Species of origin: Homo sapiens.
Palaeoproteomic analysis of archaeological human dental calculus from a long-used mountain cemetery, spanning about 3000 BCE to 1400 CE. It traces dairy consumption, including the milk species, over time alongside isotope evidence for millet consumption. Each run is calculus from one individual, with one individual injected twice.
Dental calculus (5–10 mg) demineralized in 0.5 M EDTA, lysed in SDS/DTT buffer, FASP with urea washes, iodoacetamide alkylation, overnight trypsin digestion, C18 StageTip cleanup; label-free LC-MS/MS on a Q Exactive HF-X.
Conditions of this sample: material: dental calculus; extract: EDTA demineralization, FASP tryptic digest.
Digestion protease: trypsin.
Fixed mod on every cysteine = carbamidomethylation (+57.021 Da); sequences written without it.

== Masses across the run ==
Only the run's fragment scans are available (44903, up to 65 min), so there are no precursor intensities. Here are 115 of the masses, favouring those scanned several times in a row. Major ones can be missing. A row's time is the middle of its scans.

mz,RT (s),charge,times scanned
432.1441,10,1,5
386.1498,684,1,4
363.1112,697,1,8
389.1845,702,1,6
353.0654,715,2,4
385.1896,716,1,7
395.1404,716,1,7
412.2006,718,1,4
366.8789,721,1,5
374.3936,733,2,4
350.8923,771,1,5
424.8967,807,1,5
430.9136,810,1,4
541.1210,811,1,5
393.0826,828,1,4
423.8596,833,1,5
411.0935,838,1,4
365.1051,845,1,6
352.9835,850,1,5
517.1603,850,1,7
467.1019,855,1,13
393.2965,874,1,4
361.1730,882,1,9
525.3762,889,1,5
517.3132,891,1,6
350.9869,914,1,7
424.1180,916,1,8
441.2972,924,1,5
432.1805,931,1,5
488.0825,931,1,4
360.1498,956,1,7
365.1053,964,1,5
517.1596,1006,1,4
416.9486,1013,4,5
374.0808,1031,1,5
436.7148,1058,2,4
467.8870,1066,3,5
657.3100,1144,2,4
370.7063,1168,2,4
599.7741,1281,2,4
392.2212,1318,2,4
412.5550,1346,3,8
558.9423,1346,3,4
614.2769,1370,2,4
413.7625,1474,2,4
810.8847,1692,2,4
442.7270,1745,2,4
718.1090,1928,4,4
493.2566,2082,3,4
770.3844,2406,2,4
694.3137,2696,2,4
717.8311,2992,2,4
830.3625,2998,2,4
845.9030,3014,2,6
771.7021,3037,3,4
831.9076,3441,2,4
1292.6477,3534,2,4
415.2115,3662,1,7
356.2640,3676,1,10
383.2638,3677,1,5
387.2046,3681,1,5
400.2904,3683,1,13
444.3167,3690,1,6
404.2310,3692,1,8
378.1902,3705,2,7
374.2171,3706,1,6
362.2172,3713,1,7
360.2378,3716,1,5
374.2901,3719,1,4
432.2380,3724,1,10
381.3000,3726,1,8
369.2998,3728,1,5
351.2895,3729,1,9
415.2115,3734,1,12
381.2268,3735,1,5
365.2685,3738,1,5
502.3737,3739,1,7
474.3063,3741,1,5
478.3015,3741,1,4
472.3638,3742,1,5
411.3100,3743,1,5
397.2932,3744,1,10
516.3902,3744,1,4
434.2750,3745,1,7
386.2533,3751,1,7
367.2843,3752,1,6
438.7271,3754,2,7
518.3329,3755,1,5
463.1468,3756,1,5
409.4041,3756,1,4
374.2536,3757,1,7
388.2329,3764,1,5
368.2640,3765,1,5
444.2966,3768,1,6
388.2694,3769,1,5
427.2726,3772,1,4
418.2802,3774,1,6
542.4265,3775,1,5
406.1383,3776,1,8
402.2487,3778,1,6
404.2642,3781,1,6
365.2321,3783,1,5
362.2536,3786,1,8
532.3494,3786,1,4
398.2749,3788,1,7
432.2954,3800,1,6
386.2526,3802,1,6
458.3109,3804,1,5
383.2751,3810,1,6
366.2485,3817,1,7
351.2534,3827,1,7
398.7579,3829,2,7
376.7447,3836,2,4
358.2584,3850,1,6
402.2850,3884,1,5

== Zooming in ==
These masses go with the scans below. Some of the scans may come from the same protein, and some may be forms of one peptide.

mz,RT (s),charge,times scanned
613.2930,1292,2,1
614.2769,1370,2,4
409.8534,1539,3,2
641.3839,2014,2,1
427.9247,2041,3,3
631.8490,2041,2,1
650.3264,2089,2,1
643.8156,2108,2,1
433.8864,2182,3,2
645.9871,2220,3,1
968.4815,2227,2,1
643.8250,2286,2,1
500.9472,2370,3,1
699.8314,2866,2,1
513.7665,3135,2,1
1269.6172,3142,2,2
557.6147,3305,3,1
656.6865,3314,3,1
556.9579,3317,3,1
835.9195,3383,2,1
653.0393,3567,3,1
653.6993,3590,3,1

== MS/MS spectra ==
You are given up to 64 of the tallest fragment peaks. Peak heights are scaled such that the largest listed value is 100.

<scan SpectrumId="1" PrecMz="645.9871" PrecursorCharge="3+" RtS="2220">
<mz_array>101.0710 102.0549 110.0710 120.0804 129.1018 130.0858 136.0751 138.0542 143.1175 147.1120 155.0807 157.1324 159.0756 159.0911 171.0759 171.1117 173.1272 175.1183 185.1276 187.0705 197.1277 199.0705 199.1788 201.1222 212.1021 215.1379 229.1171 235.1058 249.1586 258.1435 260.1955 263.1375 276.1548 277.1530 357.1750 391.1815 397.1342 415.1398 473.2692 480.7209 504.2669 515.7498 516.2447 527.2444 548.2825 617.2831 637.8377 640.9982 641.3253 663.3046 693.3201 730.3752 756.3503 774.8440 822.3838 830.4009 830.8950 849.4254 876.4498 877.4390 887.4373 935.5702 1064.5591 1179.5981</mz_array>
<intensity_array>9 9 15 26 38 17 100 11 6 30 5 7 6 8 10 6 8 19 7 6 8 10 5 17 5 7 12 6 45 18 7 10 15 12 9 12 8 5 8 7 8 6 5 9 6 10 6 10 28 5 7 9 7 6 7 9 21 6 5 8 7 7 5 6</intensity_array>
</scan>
What each peak is: 101.0710 is imm(Q), 102.0549 is imm(E), 110.0710 is imm(H), 129.1018 is y1-H2O, 130.0858 is y1-NH3, 136.0751 is imm(Y), 147.1120 is y1, 201.1222 is ID-CO internal, 229.1171 is ID internal, 249.1586 is a2, 258.1435 is y2-H2O, 276.1548 is y2, 277.1530 is b2, 357.1750 is N[Deamidated]QI internal, 391.1815 is y3, 504.2669 is y4, 548.2825 is YLRN[Deamidated] internal, 641.3253 is y5, 756.3503 is y6, 822.3838 is b13-NH3++, 830.4009 is y13++, 830.8950 is b13++
Suggested sequence: YLYLRN[Deamidated]N[Deamidated]QIDHIDEK 40%; else YLYLRN[Deamidated]NQ[Deamidated]IDHIDEK 30%; else YLYLRNN[Deamidated]Q[Deamidated]IDHIDEK 25%
Protein: Lumican (LUM, P51884)

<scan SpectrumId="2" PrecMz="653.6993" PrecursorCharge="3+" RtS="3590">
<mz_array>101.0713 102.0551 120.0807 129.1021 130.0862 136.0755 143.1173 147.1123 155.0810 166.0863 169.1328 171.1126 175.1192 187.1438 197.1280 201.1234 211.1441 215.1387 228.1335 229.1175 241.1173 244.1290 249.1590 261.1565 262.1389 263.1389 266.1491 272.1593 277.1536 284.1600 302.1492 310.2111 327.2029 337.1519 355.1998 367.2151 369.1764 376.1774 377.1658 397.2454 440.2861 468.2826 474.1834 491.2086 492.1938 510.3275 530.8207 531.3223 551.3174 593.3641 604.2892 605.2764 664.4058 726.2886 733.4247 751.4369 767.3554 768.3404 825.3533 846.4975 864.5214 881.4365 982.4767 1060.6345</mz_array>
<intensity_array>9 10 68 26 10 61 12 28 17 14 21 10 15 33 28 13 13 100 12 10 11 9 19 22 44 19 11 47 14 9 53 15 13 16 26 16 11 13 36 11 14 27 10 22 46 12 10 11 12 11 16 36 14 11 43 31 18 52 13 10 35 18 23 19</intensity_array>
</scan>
What each peak is: 129.1021 is y1-H2O, 130.0862 is y1-NH3, 136.0755 is imm(Y), 143.1173 is GL-CO internal, 147.1123 is y1, 169.1328 is PV-CO internal, 171.1126 is GL internal, 187.1438 is LT-CO internal, 197.1280 is PV internal, 201.1234 is SL internal, 211.1441 is b2, 215.1387 is LT internal, 229.1175 is LD internal, 244.1290 is y2-H2O, 249.1590 is LY-CO internal, 262.1389 is y2, 266.1491 is PVS-H2O internal, 277.1536 is LY internal, 284.1600 is PVS internal, 310.2111 is LPV internal, 327.2029 is a4, 355.1998 is b4, 377.1658 is y3, 397.2454 is LPVS internal, 440.2861 is a5, 468.2826 is b5, 474.1834 is y4-H2O, 492.1938 is y4, 510.3275 is PVSLL internal, 551.3174 is PSGLPV internal, 605.2764 is y5, 664.4058 is b7, 733.4247 is b8-H2O, 751.4369 is b8, 768.3404 is y6, 846.4975 is b9-H2O, 864.5214 is b9, 881.4365 is y7, 982.4767 is y8, 1060.6345 is b11-H2O
Suggested sequence: LPSGLPVSLLTLYLDN[Deamidated]N[Deamidated]K 90%
Protein: Lumican (LUM, P51884)

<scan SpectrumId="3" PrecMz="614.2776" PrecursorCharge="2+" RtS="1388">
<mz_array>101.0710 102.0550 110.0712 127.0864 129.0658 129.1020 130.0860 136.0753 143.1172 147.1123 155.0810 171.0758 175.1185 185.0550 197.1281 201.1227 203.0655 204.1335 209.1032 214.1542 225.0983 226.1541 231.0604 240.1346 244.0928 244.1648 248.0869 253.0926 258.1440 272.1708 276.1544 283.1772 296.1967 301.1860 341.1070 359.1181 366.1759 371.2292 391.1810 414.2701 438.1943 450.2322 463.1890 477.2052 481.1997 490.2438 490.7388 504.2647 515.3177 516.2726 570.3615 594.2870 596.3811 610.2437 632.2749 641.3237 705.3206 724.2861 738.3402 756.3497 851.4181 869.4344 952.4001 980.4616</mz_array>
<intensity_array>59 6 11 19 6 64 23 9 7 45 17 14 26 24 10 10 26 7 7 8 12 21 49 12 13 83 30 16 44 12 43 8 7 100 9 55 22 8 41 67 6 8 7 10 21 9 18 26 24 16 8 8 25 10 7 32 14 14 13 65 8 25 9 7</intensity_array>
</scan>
What each peak is: 101.0710 is imm(Q), 102.0550 is imm(E), 110.0712 is imm(H), 129.1020 is y1-H2O, 130.0860 is y1-NH3, 147.1123 is y1, 203.0655 is a2, 231.0604 is b2, 258.1440 is y2-H2O, 276.1544 is y2, 341.1070 is b3-H2O, 359.1181 is b3, 366.1759 is IDH internal, 391.1810 is y3, 481.1997 is DHID internal, 490.2438 is y8-H2O++, 490.7388 is y8-NH3++, 504.2647 is y4, 641.3237 is y5, 724.2861 is b6, 738.3402 is y6-H2O, 756.3497 is y6, 851.4181 is y7-H2O, 869.4344 is y7, 952.4001 is b8, 980.4616 is y8-NH3
Suggested sequence: N[Deamidated]N[Deamidated]QIDHIDEK 98%
Protein: Lumican (LUM, P51884)

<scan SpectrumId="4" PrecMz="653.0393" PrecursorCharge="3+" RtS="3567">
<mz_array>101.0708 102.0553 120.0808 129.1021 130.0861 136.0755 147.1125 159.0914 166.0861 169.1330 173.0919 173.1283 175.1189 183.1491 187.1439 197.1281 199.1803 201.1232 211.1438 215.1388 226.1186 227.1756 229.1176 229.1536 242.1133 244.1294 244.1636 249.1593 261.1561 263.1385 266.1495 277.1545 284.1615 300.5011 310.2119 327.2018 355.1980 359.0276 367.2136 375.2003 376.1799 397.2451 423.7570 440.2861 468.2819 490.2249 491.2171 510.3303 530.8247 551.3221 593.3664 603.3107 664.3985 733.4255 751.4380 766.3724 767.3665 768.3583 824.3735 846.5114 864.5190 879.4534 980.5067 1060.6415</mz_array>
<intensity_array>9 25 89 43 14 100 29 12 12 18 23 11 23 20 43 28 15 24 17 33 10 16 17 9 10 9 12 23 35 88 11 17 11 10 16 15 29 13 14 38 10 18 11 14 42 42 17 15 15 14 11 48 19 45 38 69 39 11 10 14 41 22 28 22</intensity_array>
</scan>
Compared with scan 2, this peptide measures about 1.98 Da lighter. The peaks in common include that scan's b2, b4, b5, b7, b8, b9 and y1. Moved by the same mass: that scan's y4 to 490.2249, y5 to 603.3107, y6 to 766.3724, y7 to 879.4534, y8 to 980.5067.
What each peak is: 129.1021 is y1-H2O, 130.0861 is y1-NH3, 136.0755 is imm(Y), 147.1125 is y1, 169.1330 is PV-CO internal, 173.1283 is SL-CO internal, 183.1491 is a2, 187.1439 is LT-CO internal, 197.1281 is PV internal, 199.1803 is LL-CO internal, 201.1232 is SL internal, 211.1438 is b2, 215.1388 is LT internal, 227.1756 is LL internal, 229.1176 is LD internal, 242.1133 is PSG internal, 244.1294 is y2-NH3, 249.1593 is LY-CO internal, 261.1561 is y2, 266.1495 is PVS-H2O internal, 277.1545 is LY internal, 284.1615 is PVS internal, 310.2119 is LPV internal, 327.2018 is a4, 355.1980 is b4, 375.2003 is y3, 397.2451 is LPVS internal, 440.2861 is a5, 468.2819 is b5, 490.2249 is y4, 510.3303 is PVSLL internal, 551.3221 is PSGLPV internal, 603.3107 is y5, 664.3985 is b7, 733.4255 is b8-H2O, 751.4380 is b8, 766.3724 is y6, 846.5114 is b9-H2O, 864.5190 is b9, 879.4534 is y7, 980.5067 is y8, 1060.6415 is b11-H2O
Suggested sequence: LPSGLPVSLLTLYLDNNK 98%
Protein: Lumican (LUM, P51884)

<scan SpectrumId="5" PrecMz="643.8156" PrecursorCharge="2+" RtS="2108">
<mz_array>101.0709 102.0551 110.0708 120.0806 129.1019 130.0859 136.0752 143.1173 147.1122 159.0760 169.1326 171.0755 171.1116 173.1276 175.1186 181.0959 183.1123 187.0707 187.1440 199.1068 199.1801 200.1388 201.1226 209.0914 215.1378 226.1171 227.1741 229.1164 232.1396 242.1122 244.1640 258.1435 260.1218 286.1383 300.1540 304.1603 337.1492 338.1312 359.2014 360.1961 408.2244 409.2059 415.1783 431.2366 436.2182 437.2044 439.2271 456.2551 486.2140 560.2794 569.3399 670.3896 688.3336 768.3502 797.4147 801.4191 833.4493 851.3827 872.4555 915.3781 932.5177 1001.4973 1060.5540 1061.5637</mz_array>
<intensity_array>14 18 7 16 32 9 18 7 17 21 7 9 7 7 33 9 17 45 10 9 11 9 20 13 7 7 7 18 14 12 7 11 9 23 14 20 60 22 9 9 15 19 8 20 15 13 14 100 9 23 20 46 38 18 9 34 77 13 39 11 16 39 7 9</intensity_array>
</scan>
What each peak is: 101.0709 is imm(Q), 102.0551 is imm(E), 159.0760 is a2, 175.1186 is y1, 187.0707 is b2, 232.1396 is y2, 258.1435 is a3, 286.1383 is b3, 300.1540 is AVQ[Deamidated] internal, 360.1961 is y3, 415.1783 is b4, 431.2366 is y4, 486.2140 is b5, 560.2794 is y5, 688.3336 is y6, 801.4191 is y7, 872.4555 is y8, 1001.4973 is y9
Suggested sequence: DAVQ[Deamidated]ALQEAQGR 90%
Protein: C-type lectin domain family 11 member A (CLEC11A, Q9Y240)

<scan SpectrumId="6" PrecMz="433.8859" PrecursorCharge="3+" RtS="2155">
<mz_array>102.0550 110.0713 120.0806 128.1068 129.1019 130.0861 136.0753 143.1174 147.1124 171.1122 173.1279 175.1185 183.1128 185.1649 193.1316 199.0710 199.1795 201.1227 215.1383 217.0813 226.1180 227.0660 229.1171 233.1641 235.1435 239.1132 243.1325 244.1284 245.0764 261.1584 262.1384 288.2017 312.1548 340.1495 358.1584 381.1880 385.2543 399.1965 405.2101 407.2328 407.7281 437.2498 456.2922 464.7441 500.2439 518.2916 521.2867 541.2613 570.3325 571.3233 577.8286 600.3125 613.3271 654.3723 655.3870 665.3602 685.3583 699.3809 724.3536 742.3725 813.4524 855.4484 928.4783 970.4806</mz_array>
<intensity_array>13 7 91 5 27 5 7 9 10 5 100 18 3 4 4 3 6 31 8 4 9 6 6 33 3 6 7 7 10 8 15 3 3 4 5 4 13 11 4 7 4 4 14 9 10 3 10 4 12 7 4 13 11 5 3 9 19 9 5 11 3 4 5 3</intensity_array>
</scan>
What each peak is: 102.0550 is imm(E), 110.0713 is imm(H), 129.1019 is y1-H2O, 130.0861 is y1-NH3, 147.1124 is y1, 173.1279 is a2, 183.1128 is b2-H2O, 201.1227 is b2, 244.1284 is y2-H2O, 262.1384 is y2, 312.1548 is b3-H2O, 340.1495 is LED-H2O internal, 358.1584 is LED internal, 381.1880 is y3-H2O, 399.1965 is y3, 500.2439 is y4, 541.2613 is y9-H2O++, 613.3271 is y5, 724.3536 is y6-H2O, 742.3725 is y6, 855.4484 is y7, 970.4806 is y8
Suggested sequence: SLEDLQ[Deamidated]LTHN[Deamidated]K 99%
Protein: Lumican (LUM, P51884)

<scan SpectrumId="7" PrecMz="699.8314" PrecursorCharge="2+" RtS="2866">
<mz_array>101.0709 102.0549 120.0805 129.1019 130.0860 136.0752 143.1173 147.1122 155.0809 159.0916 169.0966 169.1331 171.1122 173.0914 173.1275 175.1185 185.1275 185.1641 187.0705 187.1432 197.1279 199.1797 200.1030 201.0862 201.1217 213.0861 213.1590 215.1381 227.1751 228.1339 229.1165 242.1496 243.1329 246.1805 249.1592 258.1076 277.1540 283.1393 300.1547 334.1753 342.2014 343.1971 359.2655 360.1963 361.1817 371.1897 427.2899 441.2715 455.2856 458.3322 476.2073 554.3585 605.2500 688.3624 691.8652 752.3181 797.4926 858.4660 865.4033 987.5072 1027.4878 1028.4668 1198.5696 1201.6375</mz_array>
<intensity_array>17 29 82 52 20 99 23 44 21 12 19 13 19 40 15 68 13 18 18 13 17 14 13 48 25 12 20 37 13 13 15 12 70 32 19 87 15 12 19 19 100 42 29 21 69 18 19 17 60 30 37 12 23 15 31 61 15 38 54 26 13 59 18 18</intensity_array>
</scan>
What each peak is: 102.0549 is imm(E), 120.0805 is imm(F), 136.0752 is imm(Y), 173.0914 is a2, 175.1185 is y1, 201.0862 is b2, 258.1076 is b3, 300.1547 is EGL internal, 334.1753 is GLY internal, 343.1971 is a4, 361.1817 is y3, 371.1897 is b4, 476.2073 is y4, 605.2500 is y5, 752.3181 is y6, 865.4033 is y7, 1028.4668 is y8, 1198.5696 is y10
Suggested sequence: AEGLYLFEN[Deamidated]GQ[Deamidated]R 99%
Protein: C-type lectin domain family 11 member A (CLEC11A, Q9Y240)

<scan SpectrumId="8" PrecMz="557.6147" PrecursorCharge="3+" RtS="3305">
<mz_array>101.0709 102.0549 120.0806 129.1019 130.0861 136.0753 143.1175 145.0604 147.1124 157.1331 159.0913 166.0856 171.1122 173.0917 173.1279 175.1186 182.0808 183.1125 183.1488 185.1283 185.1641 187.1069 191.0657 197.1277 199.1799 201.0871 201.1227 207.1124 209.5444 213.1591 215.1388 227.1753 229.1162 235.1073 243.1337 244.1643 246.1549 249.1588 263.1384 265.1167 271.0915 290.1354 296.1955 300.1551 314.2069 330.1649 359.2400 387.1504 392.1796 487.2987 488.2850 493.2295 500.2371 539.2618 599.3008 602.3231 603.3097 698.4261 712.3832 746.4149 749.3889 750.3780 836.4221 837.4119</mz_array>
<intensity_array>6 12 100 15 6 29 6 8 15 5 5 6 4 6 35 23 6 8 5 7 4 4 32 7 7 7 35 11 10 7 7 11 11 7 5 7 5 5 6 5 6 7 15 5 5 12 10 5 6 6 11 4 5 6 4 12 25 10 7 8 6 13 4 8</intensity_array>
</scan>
What each peak is: 102.0549 is imm(E), 120.0806 is imm(F), 136.0753 is imm(Y), 157.1331 is IA-CO internal, 173.1279 is a2, 175.1186 is y1, 183.1125 is b2-H2O, 185.1283 is IA internal, 201.1227 is b2, 207.1124 is SF-CO internal, 215.1388 is LE-CO internal, 229.1162 is LD internal, 235.1073 is SF internal, 243.1337 is LE internal, 246.1549 is y2, 330.1649 is b3, 359.2400 is y3, 392.1796 is YLD internal, 488.2850 is y4, 493.2295 is b4, 603.3097 is y5, 750.3780 is y6, 837.4119 is y7
Suggested sequence: SLEYLDLSFN[Deamidated]Q[Deamidated]IAR 98%
Protein: Lumican (LUM, P51884)

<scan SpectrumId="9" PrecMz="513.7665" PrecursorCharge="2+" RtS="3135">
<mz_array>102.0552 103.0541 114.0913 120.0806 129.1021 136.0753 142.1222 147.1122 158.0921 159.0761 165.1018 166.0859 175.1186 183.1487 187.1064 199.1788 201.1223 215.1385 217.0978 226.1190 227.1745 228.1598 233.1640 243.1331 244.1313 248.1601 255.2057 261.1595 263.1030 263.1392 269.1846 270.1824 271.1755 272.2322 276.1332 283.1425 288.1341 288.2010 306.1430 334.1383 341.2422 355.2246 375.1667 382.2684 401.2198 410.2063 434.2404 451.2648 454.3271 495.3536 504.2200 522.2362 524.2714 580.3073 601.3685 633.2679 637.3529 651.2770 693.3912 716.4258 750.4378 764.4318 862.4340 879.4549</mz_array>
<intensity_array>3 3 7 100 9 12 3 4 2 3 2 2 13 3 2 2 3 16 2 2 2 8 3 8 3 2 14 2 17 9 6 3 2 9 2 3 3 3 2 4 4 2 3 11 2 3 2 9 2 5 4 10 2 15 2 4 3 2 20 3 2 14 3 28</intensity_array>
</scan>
What each peak is: 120.0806 is imm(F), 136.0753 is imm(Y), 158.0921 is y1-NH3, 175.1186 is y1, 215.1385 is LQ[Deamidated]-CO internal, 243.1331 is LQ[Deamidated] internal, 263.1030 is b2, 271.1755 is y2-NH3, 288.2010 is y2, 306.1430 is a3, 334.1383 is b3, 434.2404 is y3-NH3, 451.2648 is y3, 580.3073 is y4, 693.3912 is y5, 764.4318 is y6, 862.4340 is y7-NH3, 879.4549 is y7
Suggested sequence: FN[Deamidated]ALQ[Deamidated]YLR 99%
Protein: Lumican (LUM, P51884)

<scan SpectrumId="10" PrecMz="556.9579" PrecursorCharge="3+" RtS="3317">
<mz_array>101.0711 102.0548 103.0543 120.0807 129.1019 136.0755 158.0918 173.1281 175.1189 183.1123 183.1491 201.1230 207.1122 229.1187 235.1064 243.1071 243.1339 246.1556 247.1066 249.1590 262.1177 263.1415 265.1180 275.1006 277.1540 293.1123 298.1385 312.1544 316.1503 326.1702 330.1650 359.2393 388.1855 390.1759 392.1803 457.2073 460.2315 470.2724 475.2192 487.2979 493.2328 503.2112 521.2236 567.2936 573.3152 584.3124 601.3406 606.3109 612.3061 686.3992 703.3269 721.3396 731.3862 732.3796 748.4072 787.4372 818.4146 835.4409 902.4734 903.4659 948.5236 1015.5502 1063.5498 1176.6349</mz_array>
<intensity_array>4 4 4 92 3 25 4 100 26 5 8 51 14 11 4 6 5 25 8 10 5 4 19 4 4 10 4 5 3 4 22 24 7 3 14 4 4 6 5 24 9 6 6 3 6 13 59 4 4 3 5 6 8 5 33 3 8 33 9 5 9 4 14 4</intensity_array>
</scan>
Relative to scan 8, the neutral mass is about 1.97 Da lighter. Shared peaks include scan 8's b2, b3, b4, y1, y2 and y3. Shifted by that mass: that scan's y5 to 601.3406, y6 to 748.4072, y7 to 835.4409.
What each peak is: 101.0711 is imm(Q), 102.0548 is imm(E), 120.0807 is imm(F), 136.0755 is imm(Y), 158.0918 is y1-NH3, 173.1281 is a2, 175.1189 is y1, 183.1123 is b2-H2O, 201.1230 is b2, 207.1122 is SF-CO internal, 229.1187 is LD internal, 235.1064 is SF internal, 243.1071 is NQ internal, 243.1339 is LE internal, 246.1556 is y2, 249.1590 is YL-CO internal, 262.1177 is FN internal, 265.1180 is EY-CO internal, 275.1006 is EY-H2O internal, 277.1540 is YL internal, 293.1123 is EY internal, 298.1385 is DLS-H2O internal, 312.1544 is b3-H2O, 316.1503 is DLS internal, 330.1650 is b3, 359.2393 is y3, 390.1759 is FNQ internal, 392.1803 is YLD internal, 470.2724 is y4-NH3, 475.2192 is b4-H2O, 487.2979 is y4, 493.2328 is b4, 521.2236 is EYLD internal, 584.3124 is y5-NH3, 601.3406 is y5, 606.3109 is b5, 703.3269 is b6-H2O, 721.3396 is b6, 731.3862 is y6-NH3, 748.4072 is y6, 818.4146 is y7-NH3, 835.4409 is y7, 948.5236 is y8, 1063.5498 is y9, 1176.6349 is y10
Suggested sequence: SLEYLDLSFNQIAR 99%
Protein: Lumican (LUM, P51884)

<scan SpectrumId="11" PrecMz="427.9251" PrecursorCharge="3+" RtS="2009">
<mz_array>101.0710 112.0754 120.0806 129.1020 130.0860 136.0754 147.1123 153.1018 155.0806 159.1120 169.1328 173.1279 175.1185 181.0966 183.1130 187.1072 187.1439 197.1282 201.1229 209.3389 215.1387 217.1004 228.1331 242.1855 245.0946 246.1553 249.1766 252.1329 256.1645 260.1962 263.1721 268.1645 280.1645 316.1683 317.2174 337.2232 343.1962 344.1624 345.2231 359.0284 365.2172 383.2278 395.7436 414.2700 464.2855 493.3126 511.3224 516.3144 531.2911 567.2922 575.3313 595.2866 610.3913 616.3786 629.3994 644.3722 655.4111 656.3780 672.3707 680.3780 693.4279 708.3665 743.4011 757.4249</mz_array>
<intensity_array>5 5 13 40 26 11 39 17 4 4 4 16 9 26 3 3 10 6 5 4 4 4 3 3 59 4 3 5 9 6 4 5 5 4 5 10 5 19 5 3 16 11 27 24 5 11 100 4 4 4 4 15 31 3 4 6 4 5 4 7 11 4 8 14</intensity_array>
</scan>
What each peak is: 129.1020 is y1-H2O, 130.0860 is y1-NH3, 147.1123 is y1, 159.1120 is y3++, 242.1855 is b2, 252.1329 is PPG internal, 256.1645 is y5++, 260.1962 is y2, 263.1721 is b5++, 268.1645 is PGI internal, 317.2174 is y3, 344.1624 is VPM[Oxidation] internal, 365.2172 is PPGI internal, 414.2700 is y4, 511.3224 is y5, 595.2866 is PM[Oxidation]VPPG internal, 610.3913 is y6, 672.3707 is b6, 693.4279 is y7-CH4SO, 757.4249 is y7
Suggested sequence: LKSVPM[Oxidation]VPPGIK 99%
Protein: Lumican (LUM, P51884)

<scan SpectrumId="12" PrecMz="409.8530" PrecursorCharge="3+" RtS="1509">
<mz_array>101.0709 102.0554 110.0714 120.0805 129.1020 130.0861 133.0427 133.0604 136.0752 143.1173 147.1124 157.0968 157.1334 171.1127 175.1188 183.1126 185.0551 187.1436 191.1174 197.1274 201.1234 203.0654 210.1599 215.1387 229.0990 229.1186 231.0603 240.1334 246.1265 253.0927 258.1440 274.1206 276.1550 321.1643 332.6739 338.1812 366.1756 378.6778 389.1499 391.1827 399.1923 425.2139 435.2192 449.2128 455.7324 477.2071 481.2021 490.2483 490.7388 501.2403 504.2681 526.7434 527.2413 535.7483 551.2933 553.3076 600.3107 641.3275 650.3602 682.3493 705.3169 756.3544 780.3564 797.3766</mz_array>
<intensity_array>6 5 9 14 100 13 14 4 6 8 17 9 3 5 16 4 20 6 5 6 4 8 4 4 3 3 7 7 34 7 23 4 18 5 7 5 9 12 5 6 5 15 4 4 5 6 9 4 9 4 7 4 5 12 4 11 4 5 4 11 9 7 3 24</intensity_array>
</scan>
Same neutral mass as scan 3, in a different charge state, but 2 min later. Shared peaks include that scan's b2, y1, y2, y3, y4, y5 and y6.
What each peak is: 101.0709 is imm(Q), 102.0554 is imm(E), 110.0714 is imm(H), 129.1020 is y1-H2O, 130.0861 is y1-NH3, 147.1124 is y1, 203.0654 is a2, 231.0603 is b2, 258.1440 is y2-H2O, 276.1550 is y2, 321.1643 is y5++, 366.1756 is IDH internal, 378.6778 is y6++, 391.1827 is y3, 435.2192 is y7++, 481.2021 is DHID internal, 490.2483 is y8-H2O++, 490.7388 is y8-NH3++, 504.2681 is y4, 641.3275 is y5, 756.3544 is y6
Suggested sequence: N[Deamidated]N[Deamidated]QIDHIDEK 95%
Protein: Lumican (LUM, P51884)

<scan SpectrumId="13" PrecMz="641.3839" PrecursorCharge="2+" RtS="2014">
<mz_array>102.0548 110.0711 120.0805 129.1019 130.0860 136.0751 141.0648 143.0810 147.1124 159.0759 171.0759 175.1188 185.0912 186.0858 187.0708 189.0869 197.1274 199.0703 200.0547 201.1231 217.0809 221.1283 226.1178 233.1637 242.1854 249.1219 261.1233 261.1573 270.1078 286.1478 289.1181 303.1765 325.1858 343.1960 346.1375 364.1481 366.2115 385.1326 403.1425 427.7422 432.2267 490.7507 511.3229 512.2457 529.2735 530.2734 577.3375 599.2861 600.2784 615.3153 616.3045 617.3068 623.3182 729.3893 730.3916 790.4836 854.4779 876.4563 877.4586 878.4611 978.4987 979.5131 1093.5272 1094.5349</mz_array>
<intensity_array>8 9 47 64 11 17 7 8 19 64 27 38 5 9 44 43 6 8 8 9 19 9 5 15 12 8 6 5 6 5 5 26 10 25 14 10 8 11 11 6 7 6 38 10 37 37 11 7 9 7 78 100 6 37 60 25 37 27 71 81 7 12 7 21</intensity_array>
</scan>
Same neutral mass as scan 11, in a different charge state and at about the same time. Recurring here: scan 11's b2, y1 and y5.
What each peak is: 129.1019 is y1-H2O, 130.0860 is y1-NH3, 147.1124 is y1, 242.1854 is b2, 427.7422 is y8++, 511.3229 is y5, 790.4836 is y8-CH4SO, 854.4779 is y8
Suggested sequence: LKSVPM[Oxidation]VPPGIK 90%
Protein: Lumican (LUM, P51884)

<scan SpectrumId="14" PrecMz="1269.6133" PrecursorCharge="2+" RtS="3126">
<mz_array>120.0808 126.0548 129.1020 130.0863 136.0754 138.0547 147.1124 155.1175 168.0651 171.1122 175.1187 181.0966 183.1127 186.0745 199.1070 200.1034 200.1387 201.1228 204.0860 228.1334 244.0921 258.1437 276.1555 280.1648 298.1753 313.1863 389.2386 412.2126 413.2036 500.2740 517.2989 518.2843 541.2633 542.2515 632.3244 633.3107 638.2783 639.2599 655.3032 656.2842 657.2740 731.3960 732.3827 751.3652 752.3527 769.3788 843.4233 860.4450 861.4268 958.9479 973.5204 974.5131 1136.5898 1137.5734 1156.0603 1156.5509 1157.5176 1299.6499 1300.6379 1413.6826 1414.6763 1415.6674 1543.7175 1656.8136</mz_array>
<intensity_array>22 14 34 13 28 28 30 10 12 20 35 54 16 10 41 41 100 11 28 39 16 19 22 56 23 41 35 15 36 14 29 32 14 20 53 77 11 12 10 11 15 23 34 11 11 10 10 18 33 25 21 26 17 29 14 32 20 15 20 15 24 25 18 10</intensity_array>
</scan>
What each peak is: 129.1020 is y1-H2O, 130.0863 is y1-NH3, 136.0754 is imm(Y), 147.1124 is y1, 200.1387 is a2, 228.1334 is b2, 258.1437 is y2-H2O, 276.1555 is y2, 280.1648 is PTV-H2O internal, 298.1753 is PTV internal, 389.2386 is y3, 500.2740 is y4-H2O, 518.2843 is y4, 541.2633 is PTVNE internal, 633.3107 is y5, 655.3032 is PTVNEN internal, 732.3827 is y6, 751.3652 is b7-NH3, 843.4233 is y7-H2O, 861.4268 is y7, 974.5131 is y8, 1137.5734 is y9, 1156.0603 is y19++, 1300.6379 is y10, 1414.6763 is y11, 1415.6674 is y11 iso1, 1543.7175 is y12, 1656.8136 is y13
Suggested sequence: NIPTVNENLENYYLEVN[Deamidated]Q[Deamidated]LEK 60%; else NIPTVNENLEN[Deamidated]YYLEVN[Deamidated]QLEK 20%; else NIPTVNENLEN[Deamidated]YYLEVNQ[Deamidated]LEK 15%
Protein: Lumican (LUM, P51884)

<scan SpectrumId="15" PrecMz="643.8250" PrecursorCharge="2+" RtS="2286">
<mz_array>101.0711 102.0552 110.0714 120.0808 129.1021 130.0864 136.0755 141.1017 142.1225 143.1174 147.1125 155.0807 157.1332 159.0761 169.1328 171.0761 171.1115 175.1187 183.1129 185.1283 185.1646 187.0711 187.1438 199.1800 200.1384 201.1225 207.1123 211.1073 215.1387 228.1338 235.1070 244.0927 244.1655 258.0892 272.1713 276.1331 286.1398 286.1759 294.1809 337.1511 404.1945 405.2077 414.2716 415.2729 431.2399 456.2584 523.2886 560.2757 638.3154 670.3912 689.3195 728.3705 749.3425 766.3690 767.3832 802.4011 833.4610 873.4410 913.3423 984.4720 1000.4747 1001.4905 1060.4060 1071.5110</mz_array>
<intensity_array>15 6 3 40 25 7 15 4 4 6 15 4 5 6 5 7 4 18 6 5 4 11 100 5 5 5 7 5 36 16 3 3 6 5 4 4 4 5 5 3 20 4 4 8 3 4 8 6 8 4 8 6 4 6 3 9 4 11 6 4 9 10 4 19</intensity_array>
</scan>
The same precursor as scan 5, but 3 min later. A modification may sit on another residue here, which would move the fragments between the two sites. The peaks in common include scan 5's b2, b3, y1, y4, y5 and y9.
What each peak is: 101.0711 is imm(Q), 102.0552 is imm(E), 159.0761 is a2, 175.1187 is y1, 187.0711 is b2, 286.1398 is b3, 431.2399 is y4, 560.2757 is y5, 689.3195 is y6, 802.4011 is y7, 873.4410 is y8, 984.4720 is y9-NH3, 1001.4905 is y9
Suggested sequence: DAVQALQ[Deamidated]EAQGR 85%
Protein: C-type lectin domain family 11 member A (CLEC11A, Q9Y240)

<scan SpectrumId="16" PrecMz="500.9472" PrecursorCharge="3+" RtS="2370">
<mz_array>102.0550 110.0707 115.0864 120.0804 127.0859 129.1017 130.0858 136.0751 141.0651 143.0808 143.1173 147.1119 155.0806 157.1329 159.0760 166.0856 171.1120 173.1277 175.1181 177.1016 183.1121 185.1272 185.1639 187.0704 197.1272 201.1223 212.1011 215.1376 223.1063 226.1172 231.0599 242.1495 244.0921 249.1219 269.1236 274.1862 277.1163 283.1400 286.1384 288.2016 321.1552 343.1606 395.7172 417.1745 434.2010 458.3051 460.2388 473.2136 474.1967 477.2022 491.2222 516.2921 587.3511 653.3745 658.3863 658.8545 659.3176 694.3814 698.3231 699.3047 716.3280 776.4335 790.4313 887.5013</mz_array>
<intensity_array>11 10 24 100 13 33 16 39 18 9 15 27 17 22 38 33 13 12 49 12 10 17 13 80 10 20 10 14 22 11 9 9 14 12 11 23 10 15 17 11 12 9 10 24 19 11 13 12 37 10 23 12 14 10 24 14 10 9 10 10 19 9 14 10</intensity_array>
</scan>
What each peak is: 110.0707 is imm(H), 157.1329 is a2, 175.1181 is y1, 185.1272 is b2, 242.1495 is b3, 274.1862 is y2, 395.7172 is y6++, 516.2921 is y9++, 653.3745 is y5, 658.8545 is y12++, 694.3814 is y13++, 790.4313 is y6
Suggested sequence: LAGLDAGLHQ[Deamidated]LHVR 95%
Protein: C-type lectin domain family 11 member A (CLEC11A, Q9Y240)

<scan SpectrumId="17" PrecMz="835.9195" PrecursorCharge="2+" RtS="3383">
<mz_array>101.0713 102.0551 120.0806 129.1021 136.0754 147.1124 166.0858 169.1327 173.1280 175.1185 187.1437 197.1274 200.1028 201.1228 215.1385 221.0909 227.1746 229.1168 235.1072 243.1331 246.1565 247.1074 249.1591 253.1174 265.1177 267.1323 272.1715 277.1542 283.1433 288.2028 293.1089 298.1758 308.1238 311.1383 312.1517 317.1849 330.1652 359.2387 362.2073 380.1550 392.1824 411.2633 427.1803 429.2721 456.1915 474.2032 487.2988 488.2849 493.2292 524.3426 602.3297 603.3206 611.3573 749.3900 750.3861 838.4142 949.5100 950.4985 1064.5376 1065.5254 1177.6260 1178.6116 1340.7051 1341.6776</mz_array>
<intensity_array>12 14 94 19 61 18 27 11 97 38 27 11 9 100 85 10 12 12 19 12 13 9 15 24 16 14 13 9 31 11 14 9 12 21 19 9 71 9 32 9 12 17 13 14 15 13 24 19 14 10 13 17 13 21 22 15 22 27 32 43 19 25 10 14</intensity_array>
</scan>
Same neutral mass as scan 8, in a different charge state. Recurring here: that scan's b3, b4, y1, y2, y3, y4, y5 and y6.
What each peak is: 102.0551 is imm(E), 120.0806 is imm(F), 136.0754 is imm(Y), 173.1280 is a2, 175.1185 is y1, 201.1228 is b2, 215.1385 is LE-CO internal, 229.1168 is LD internal, 235.1072 is SF internal, 243.1331 is LE internal, 246.1565 is y2, 249.1591 is YL-CO internal, 277.1542 is YL internal, 312.1517 is b3-H2O, 330.1652 is b3, 359.2387 is y3, 392.1824 is YLD internal, 488.2849 is y4, 493.2292 is b4, 603.3206 is y5, 750.3861 is y6, 950.4985 is y8, 1065.5254 is y9, 1178.6116 is y10, 1341.6776 is y11
Suggested sequence: SLEYLDLSFN[Deamidated]Q[Deamidated]IAR 85%
Protein: Lumican (LUM, P51884)

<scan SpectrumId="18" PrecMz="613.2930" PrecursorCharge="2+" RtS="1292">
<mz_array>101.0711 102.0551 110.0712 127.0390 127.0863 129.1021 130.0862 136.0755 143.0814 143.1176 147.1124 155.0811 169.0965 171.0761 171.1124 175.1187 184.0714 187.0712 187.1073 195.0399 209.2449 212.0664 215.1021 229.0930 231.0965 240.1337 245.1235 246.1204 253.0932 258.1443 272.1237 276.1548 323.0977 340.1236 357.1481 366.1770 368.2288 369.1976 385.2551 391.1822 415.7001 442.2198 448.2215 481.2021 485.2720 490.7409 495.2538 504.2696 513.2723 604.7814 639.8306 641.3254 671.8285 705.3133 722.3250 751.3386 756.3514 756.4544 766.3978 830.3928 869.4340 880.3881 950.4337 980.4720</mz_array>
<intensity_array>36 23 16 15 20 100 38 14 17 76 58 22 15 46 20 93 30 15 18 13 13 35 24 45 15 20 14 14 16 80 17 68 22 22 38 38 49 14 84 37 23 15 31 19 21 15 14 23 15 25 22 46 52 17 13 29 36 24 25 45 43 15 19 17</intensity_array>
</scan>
Relative to scan 12, the neutral mass is about 1.97 Da lighter. Recurring here: that scan's y1, y2, y3, y4, y5 and y6. Shifted by that mass: that scan's b2 to 229.0930.
What each peak is: 101.0711 is imm(Q), 102.0551 is imm(E), 110.0712 is imm(H), 129.1021 is y1-H2O, 130.0862 is y1-NH3, 147.1124 is y1, 212.0664 is b2-NH3, 229.0930 is b2, 258.1443 is y2-H2O, 276.1548 is y2, 340.1236 is b3-NH3, 357.1481 is b3, 366.1770 is IDH internal, 391.1822 is y3, 481.2021 is DHID internal, 490.7409 is y8-NH3++, 504.2696 is y4, 604.7814 is prec-NH3++, 641.3254 is y5, 722.3250 is b6, 756.3514 is y6, 869.4340 is y7, 950.4337 is b8, 980.4720 is y8-NH3
Suggested sequence: NNQIDHIDEK 99%
Protein: Lumican (LUM, P51884)

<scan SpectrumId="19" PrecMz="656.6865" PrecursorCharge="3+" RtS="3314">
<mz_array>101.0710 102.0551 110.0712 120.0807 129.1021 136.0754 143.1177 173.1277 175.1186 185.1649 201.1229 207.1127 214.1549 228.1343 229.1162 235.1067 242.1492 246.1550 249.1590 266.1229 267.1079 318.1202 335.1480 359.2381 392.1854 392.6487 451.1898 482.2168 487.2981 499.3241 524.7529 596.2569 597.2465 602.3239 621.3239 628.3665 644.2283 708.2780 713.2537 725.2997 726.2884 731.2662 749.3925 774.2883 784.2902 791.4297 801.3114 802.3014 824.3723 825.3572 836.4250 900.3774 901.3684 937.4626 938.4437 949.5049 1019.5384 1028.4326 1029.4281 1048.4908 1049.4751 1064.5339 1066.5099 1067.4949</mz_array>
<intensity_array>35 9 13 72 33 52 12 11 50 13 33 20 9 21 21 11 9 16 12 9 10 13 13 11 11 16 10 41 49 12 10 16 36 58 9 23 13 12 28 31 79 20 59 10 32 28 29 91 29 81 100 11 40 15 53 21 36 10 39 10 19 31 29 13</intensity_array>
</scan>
Relative to scan 17, this peptide measures about 297.21 Da heavier. Recurring here: that scan's y1, y2 and y3.
What each peak is: 101.0710 is imm(Q), 102.0551 is imm(E), 120.0807 is imm(F), 136.0754 is imm(Y), 143.1177 is a2, 175.1186 is y1, 246.1550 is y2, 359.2381 is y3, 487.2981 is y4, 499.3241 is b5, 602.3239 is y5, 628.3665 is b6, 749.3925 is y6, 791.4297 is b7, 836.4250 is y7, 949.5049 is y8, 1019.5384 is b9, 1064.5339 is y9
Suggested sequence: GLKSLEYLDLSFN[Deamidated]QIAR 98%
Protein: Lumican (LUM, P51884)

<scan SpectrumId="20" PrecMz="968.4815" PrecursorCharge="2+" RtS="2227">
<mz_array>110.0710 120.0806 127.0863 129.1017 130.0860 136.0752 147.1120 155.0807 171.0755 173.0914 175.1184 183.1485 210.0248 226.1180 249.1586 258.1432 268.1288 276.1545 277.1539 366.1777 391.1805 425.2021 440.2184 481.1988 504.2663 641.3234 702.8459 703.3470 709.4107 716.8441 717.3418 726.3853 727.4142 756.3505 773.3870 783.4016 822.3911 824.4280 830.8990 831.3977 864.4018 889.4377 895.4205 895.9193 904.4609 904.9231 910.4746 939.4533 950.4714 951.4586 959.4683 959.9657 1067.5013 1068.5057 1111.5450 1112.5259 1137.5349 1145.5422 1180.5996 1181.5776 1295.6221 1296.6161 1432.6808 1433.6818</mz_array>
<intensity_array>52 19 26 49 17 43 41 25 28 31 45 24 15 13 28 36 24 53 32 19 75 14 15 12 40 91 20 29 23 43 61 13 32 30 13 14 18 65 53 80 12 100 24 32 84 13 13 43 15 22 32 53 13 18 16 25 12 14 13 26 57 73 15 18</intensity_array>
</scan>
Relative to scan 3, this peptide measures about 708.41 Da heavier. The peaks in common include scan 3's y1, y2, y3, y4, y5 and y6. Moved by the same mass: scan 3's b2 to 939.4533 (b7 here), b6 to 1432.6808 (b11 here).
What each peak is: 110.0710 is imm(H), 129.1017 is y1-H2O, 130.0860 is y1-NH3, 136.0752 is imm(Y), 147.1120 is y1, 249.1586 is a2, 258.1432 is y2-H2O, 276.1545 is y2, 277.1539 is b2, 366.1777 is IDH internal, 391.1805 is y3, 440.2184 is b3, 504.2663 is y4, 641.3234 is y5, 716.8441 is b11++, 717.3418 is b11++ iso1, 756.3505 is y6, 773.3870 is b12++, 822.3911 is b13-NH3++, 824.4280 is b6, 830.8990 is b13++, 831.3977 is b13++ iso1, 895.4205 is b14++, 895.9193 is b14++ iso1, 939.4533 is b7, 959.4683 is prec-H2O++, 959.9657 is prec-NH3++, 1112.5259 is y9, 1180.5996 is b9, 1295.6221 is b10, 1296.6161 is b10 iso1, 1432.6808 is b11, 1433.6818 is b11 iso1
Suggested sequence: YLYLRN[Deamidated]N[Deamidated]QIDHIDEK 95%
Protein: Lumican (LUM, P51884)

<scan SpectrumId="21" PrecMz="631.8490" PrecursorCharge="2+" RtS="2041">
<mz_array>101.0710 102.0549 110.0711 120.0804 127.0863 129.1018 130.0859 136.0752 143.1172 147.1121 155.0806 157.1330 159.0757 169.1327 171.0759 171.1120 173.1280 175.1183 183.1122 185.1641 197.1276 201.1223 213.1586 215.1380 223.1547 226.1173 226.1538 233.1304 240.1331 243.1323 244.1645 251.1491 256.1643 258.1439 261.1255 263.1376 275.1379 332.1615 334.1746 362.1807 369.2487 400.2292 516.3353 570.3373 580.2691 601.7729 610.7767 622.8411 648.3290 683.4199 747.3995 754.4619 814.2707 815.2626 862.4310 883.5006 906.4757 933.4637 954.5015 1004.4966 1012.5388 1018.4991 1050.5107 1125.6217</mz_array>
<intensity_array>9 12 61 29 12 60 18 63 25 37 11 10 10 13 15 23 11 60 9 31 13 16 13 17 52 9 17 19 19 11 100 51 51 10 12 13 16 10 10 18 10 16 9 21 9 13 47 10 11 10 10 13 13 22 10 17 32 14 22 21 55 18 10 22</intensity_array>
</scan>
What each peak is: 102.0549 is imm(E), 110.0711 is imm(H), 175.1183 is y1, 223.1547 is a2, 226.1173 is PAG internal, 251.1491 is b2, 362.1807 is b3-H2O, 400.2292 is y4, 570.3373 is y6, 580.2691 is b5, 622.8411 is prec-H2O++, 683.4199 is y7, 754.4619 is y8, 883.5006 is y9, 1012.5388 is y10, 1125.6217 is y11
Suggested sequence: HLQ[Deamidated]EALGLPAGR 99%
Protein: C-type lectin domain family 11 member A (CLEC11A, Q9Y240)

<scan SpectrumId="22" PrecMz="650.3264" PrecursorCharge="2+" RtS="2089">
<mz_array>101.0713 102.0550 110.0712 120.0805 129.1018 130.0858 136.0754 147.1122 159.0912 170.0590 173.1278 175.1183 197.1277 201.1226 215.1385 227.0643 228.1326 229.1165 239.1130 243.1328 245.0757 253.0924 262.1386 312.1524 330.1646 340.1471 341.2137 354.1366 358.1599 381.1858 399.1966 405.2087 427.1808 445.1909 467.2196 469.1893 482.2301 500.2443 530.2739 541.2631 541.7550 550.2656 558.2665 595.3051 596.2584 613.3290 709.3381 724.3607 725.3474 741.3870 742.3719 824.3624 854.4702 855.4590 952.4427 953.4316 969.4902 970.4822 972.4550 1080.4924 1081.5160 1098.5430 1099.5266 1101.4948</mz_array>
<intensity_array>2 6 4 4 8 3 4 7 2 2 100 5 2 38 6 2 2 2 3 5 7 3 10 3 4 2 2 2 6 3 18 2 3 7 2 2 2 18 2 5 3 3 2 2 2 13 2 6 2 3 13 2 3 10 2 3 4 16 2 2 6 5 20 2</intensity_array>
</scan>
The same neutral mass as scan 6, in a different charge state. Shared peaks include scan 6's y1, y2, y3, y4, y5, y6, y7 and y8.
What each peak is: 102.0550 is imm(E), 110.0712 is imm(H), 129.1018 is y1-H2O, 130.0858 is y1-NH3, 147.1122 is y1, 173.1278 is a2, 197.1277 is LT-H2O internal, 201.1226 is b2, 215.1385 is LT internal, 227.0643 is ED-H2O internal, 229.1165 is DL internal, 239.1130 is TH internal, 243.1328 is LE internal, 245.0757 is ED internal, 253.0924 is HN[Deamidated] internal, 262.1386 is y2, 312.1524 is b3-H2O, 330.1646 is b3, 340.1471 is LED-H2O internal, 354.1366 is THN[Deamidated] internal, 358.1599 is LED internal, 381.1858 is y3-H2O, 399.1966 is y3, 427.1808 is b4-H2O, 445.1909 is b4, 467.2196 is LTHN[Deamidated] internal, 482.2301 is y4-H2O, 500.2443 is y4, 541.2631 is y9-H2O++, 541.7550 is y9-NH3++, 550.2656 is y9++, 613.3290 is y5, 724.3607 is y6-H2O, 725.3474 is y6-NH3, 742.3719 is y6, 855.4590 is y7, 970.4822 is y8, 1081.5160 is y9-H2O, 1099.5266 is y9
Suggested sequence: SLEDLQ[Deamidated]LTHN[Deamidated]K 99%
Protein: Lumican (LUM, P51884)

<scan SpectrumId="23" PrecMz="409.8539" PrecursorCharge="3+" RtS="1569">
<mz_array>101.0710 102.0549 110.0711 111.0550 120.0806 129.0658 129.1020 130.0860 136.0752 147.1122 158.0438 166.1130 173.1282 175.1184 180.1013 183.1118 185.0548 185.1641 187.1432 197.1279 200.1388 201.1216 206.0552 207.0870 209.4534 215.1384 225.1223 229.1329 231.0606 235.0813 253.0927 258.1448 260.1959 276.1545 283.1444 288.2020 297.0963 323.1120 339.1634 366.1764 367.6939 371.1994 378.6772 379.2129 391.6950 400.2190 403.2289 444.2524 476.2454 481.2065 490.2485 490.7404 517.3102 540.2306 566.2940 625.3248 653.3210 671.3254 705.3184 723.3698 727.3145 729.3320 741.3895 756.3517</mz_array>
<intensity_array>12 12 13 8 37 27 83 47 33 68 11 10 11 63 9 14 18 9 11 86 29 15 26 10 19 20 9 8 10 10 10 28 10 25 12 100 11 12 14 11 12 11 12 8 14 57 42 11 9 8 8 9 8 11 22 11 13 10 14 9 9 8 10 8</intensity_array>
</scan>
What each peak is: 101.0710 is imm(Q), 102.0549 is imm(E), 110.0711 is imm(H), 129.1020 is y1-H2O, 130.0860 is y1-NH3, 147.1122 is y1, 231.0606 is b2, 258.1448 is y2-H2O, 276.1545 is y2, 378.6772 is y6++, 490.2485 is y8-H2O++, 490.7404 is y8-NH3++, 756.3517 is y6
Suggested sequence: N[Deamidated]N[Deamidated]QIDHIDEK 50%
Protein: Lumican (LUM, P51884), if the peptide is right

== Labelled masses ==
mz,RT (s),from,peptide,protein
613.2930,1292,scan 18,NNQIDHIDEK,LUM
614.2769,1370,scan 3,N[Deamidated]N[Deamidated]QIDHIDEK,LUM
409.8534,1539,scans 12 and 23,N[Deamidated]N[Deamidated]QIDHIDEK,LUM
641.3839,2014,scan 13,LKSVPM[Oxidation]VPPGIK,LUM
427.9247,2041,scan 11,LKSVPM[Oxidation]VPPGIK,LUM
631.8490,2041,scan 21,HLQ[Deamidated]EALGLPAGR,CLEC11A
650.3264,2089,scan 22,SLEDLQ[Deamidated]LTHN[Deamidated]K,LUM
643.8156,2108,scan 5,DAVQ[Deamidated]ALQEAQGR,CLEC11A
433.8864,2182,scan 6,SLEDLQ[Deamidated]LTHN[Deamidated]K,LUM
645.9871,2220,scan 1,YLYLRN[Deamidated]N[Deamidated]QIDHIDEK (site uncertain),LUM
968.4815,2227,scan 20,YLYLRN[Deamidated]N[Deamidated]QIDHIDEK,LUM
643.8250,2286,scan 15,DAVQALQ[Deamidated]EAQGR,CLEC11A
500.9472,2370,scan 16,LAGLDAGLHQ[Deamidated]LHVR,CLEC11A
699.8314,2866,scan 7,AEGLYLFEN[Deamidated]GQ[Deamidated]R,CLEC11A
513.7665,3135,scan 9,FN[Deamidated]ALQ[Deamidated]YLR,LUM
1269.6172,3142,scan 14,NIPTVNENLENYYLEVN[Deamidated]Q[Deamidated]LEK (site uncertain),LUM
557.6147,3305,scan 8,SLEYLDLSFN[Deamidated]Q[Deamidated]IAR,LUM
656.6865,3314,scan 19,GLKSLEYLDLSFN[Deamidated]QIAR,LUM
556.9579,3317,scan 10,SLEYLDLSFNQIAR,LUM
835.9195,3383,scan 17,SLEYLDLSFN[Deamidated]Q[Deamidated]IAR,LUM
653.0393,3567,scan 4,LPSGLPVSLLTLYLDNNK,LUM
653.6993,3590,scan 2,LPSGLPVSLLTLYLDN[Deamidated]N[Deamidated]K,LUM

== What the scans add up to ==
- Scans 1, 2, 3, 4, 6, 8, 9, 10, 11, 12, 13, 14, 17, 18, 19, 20 and 22: 9 peptides of Lumican (LUM, P51884). These scans cover residues 58-84, 138-148, 182-216, 228-235 and 268-288 of its 338 residues. Scan 23 may belong here too.
- Scans 5, 7, 15, 16 and 21: 4 peptides of C-type lectin domain family 11 member A (CLEC11A, Q9Y240). These scans cover residues 50-61, 115-128, 155-166 and 247-258 of its 323 residues.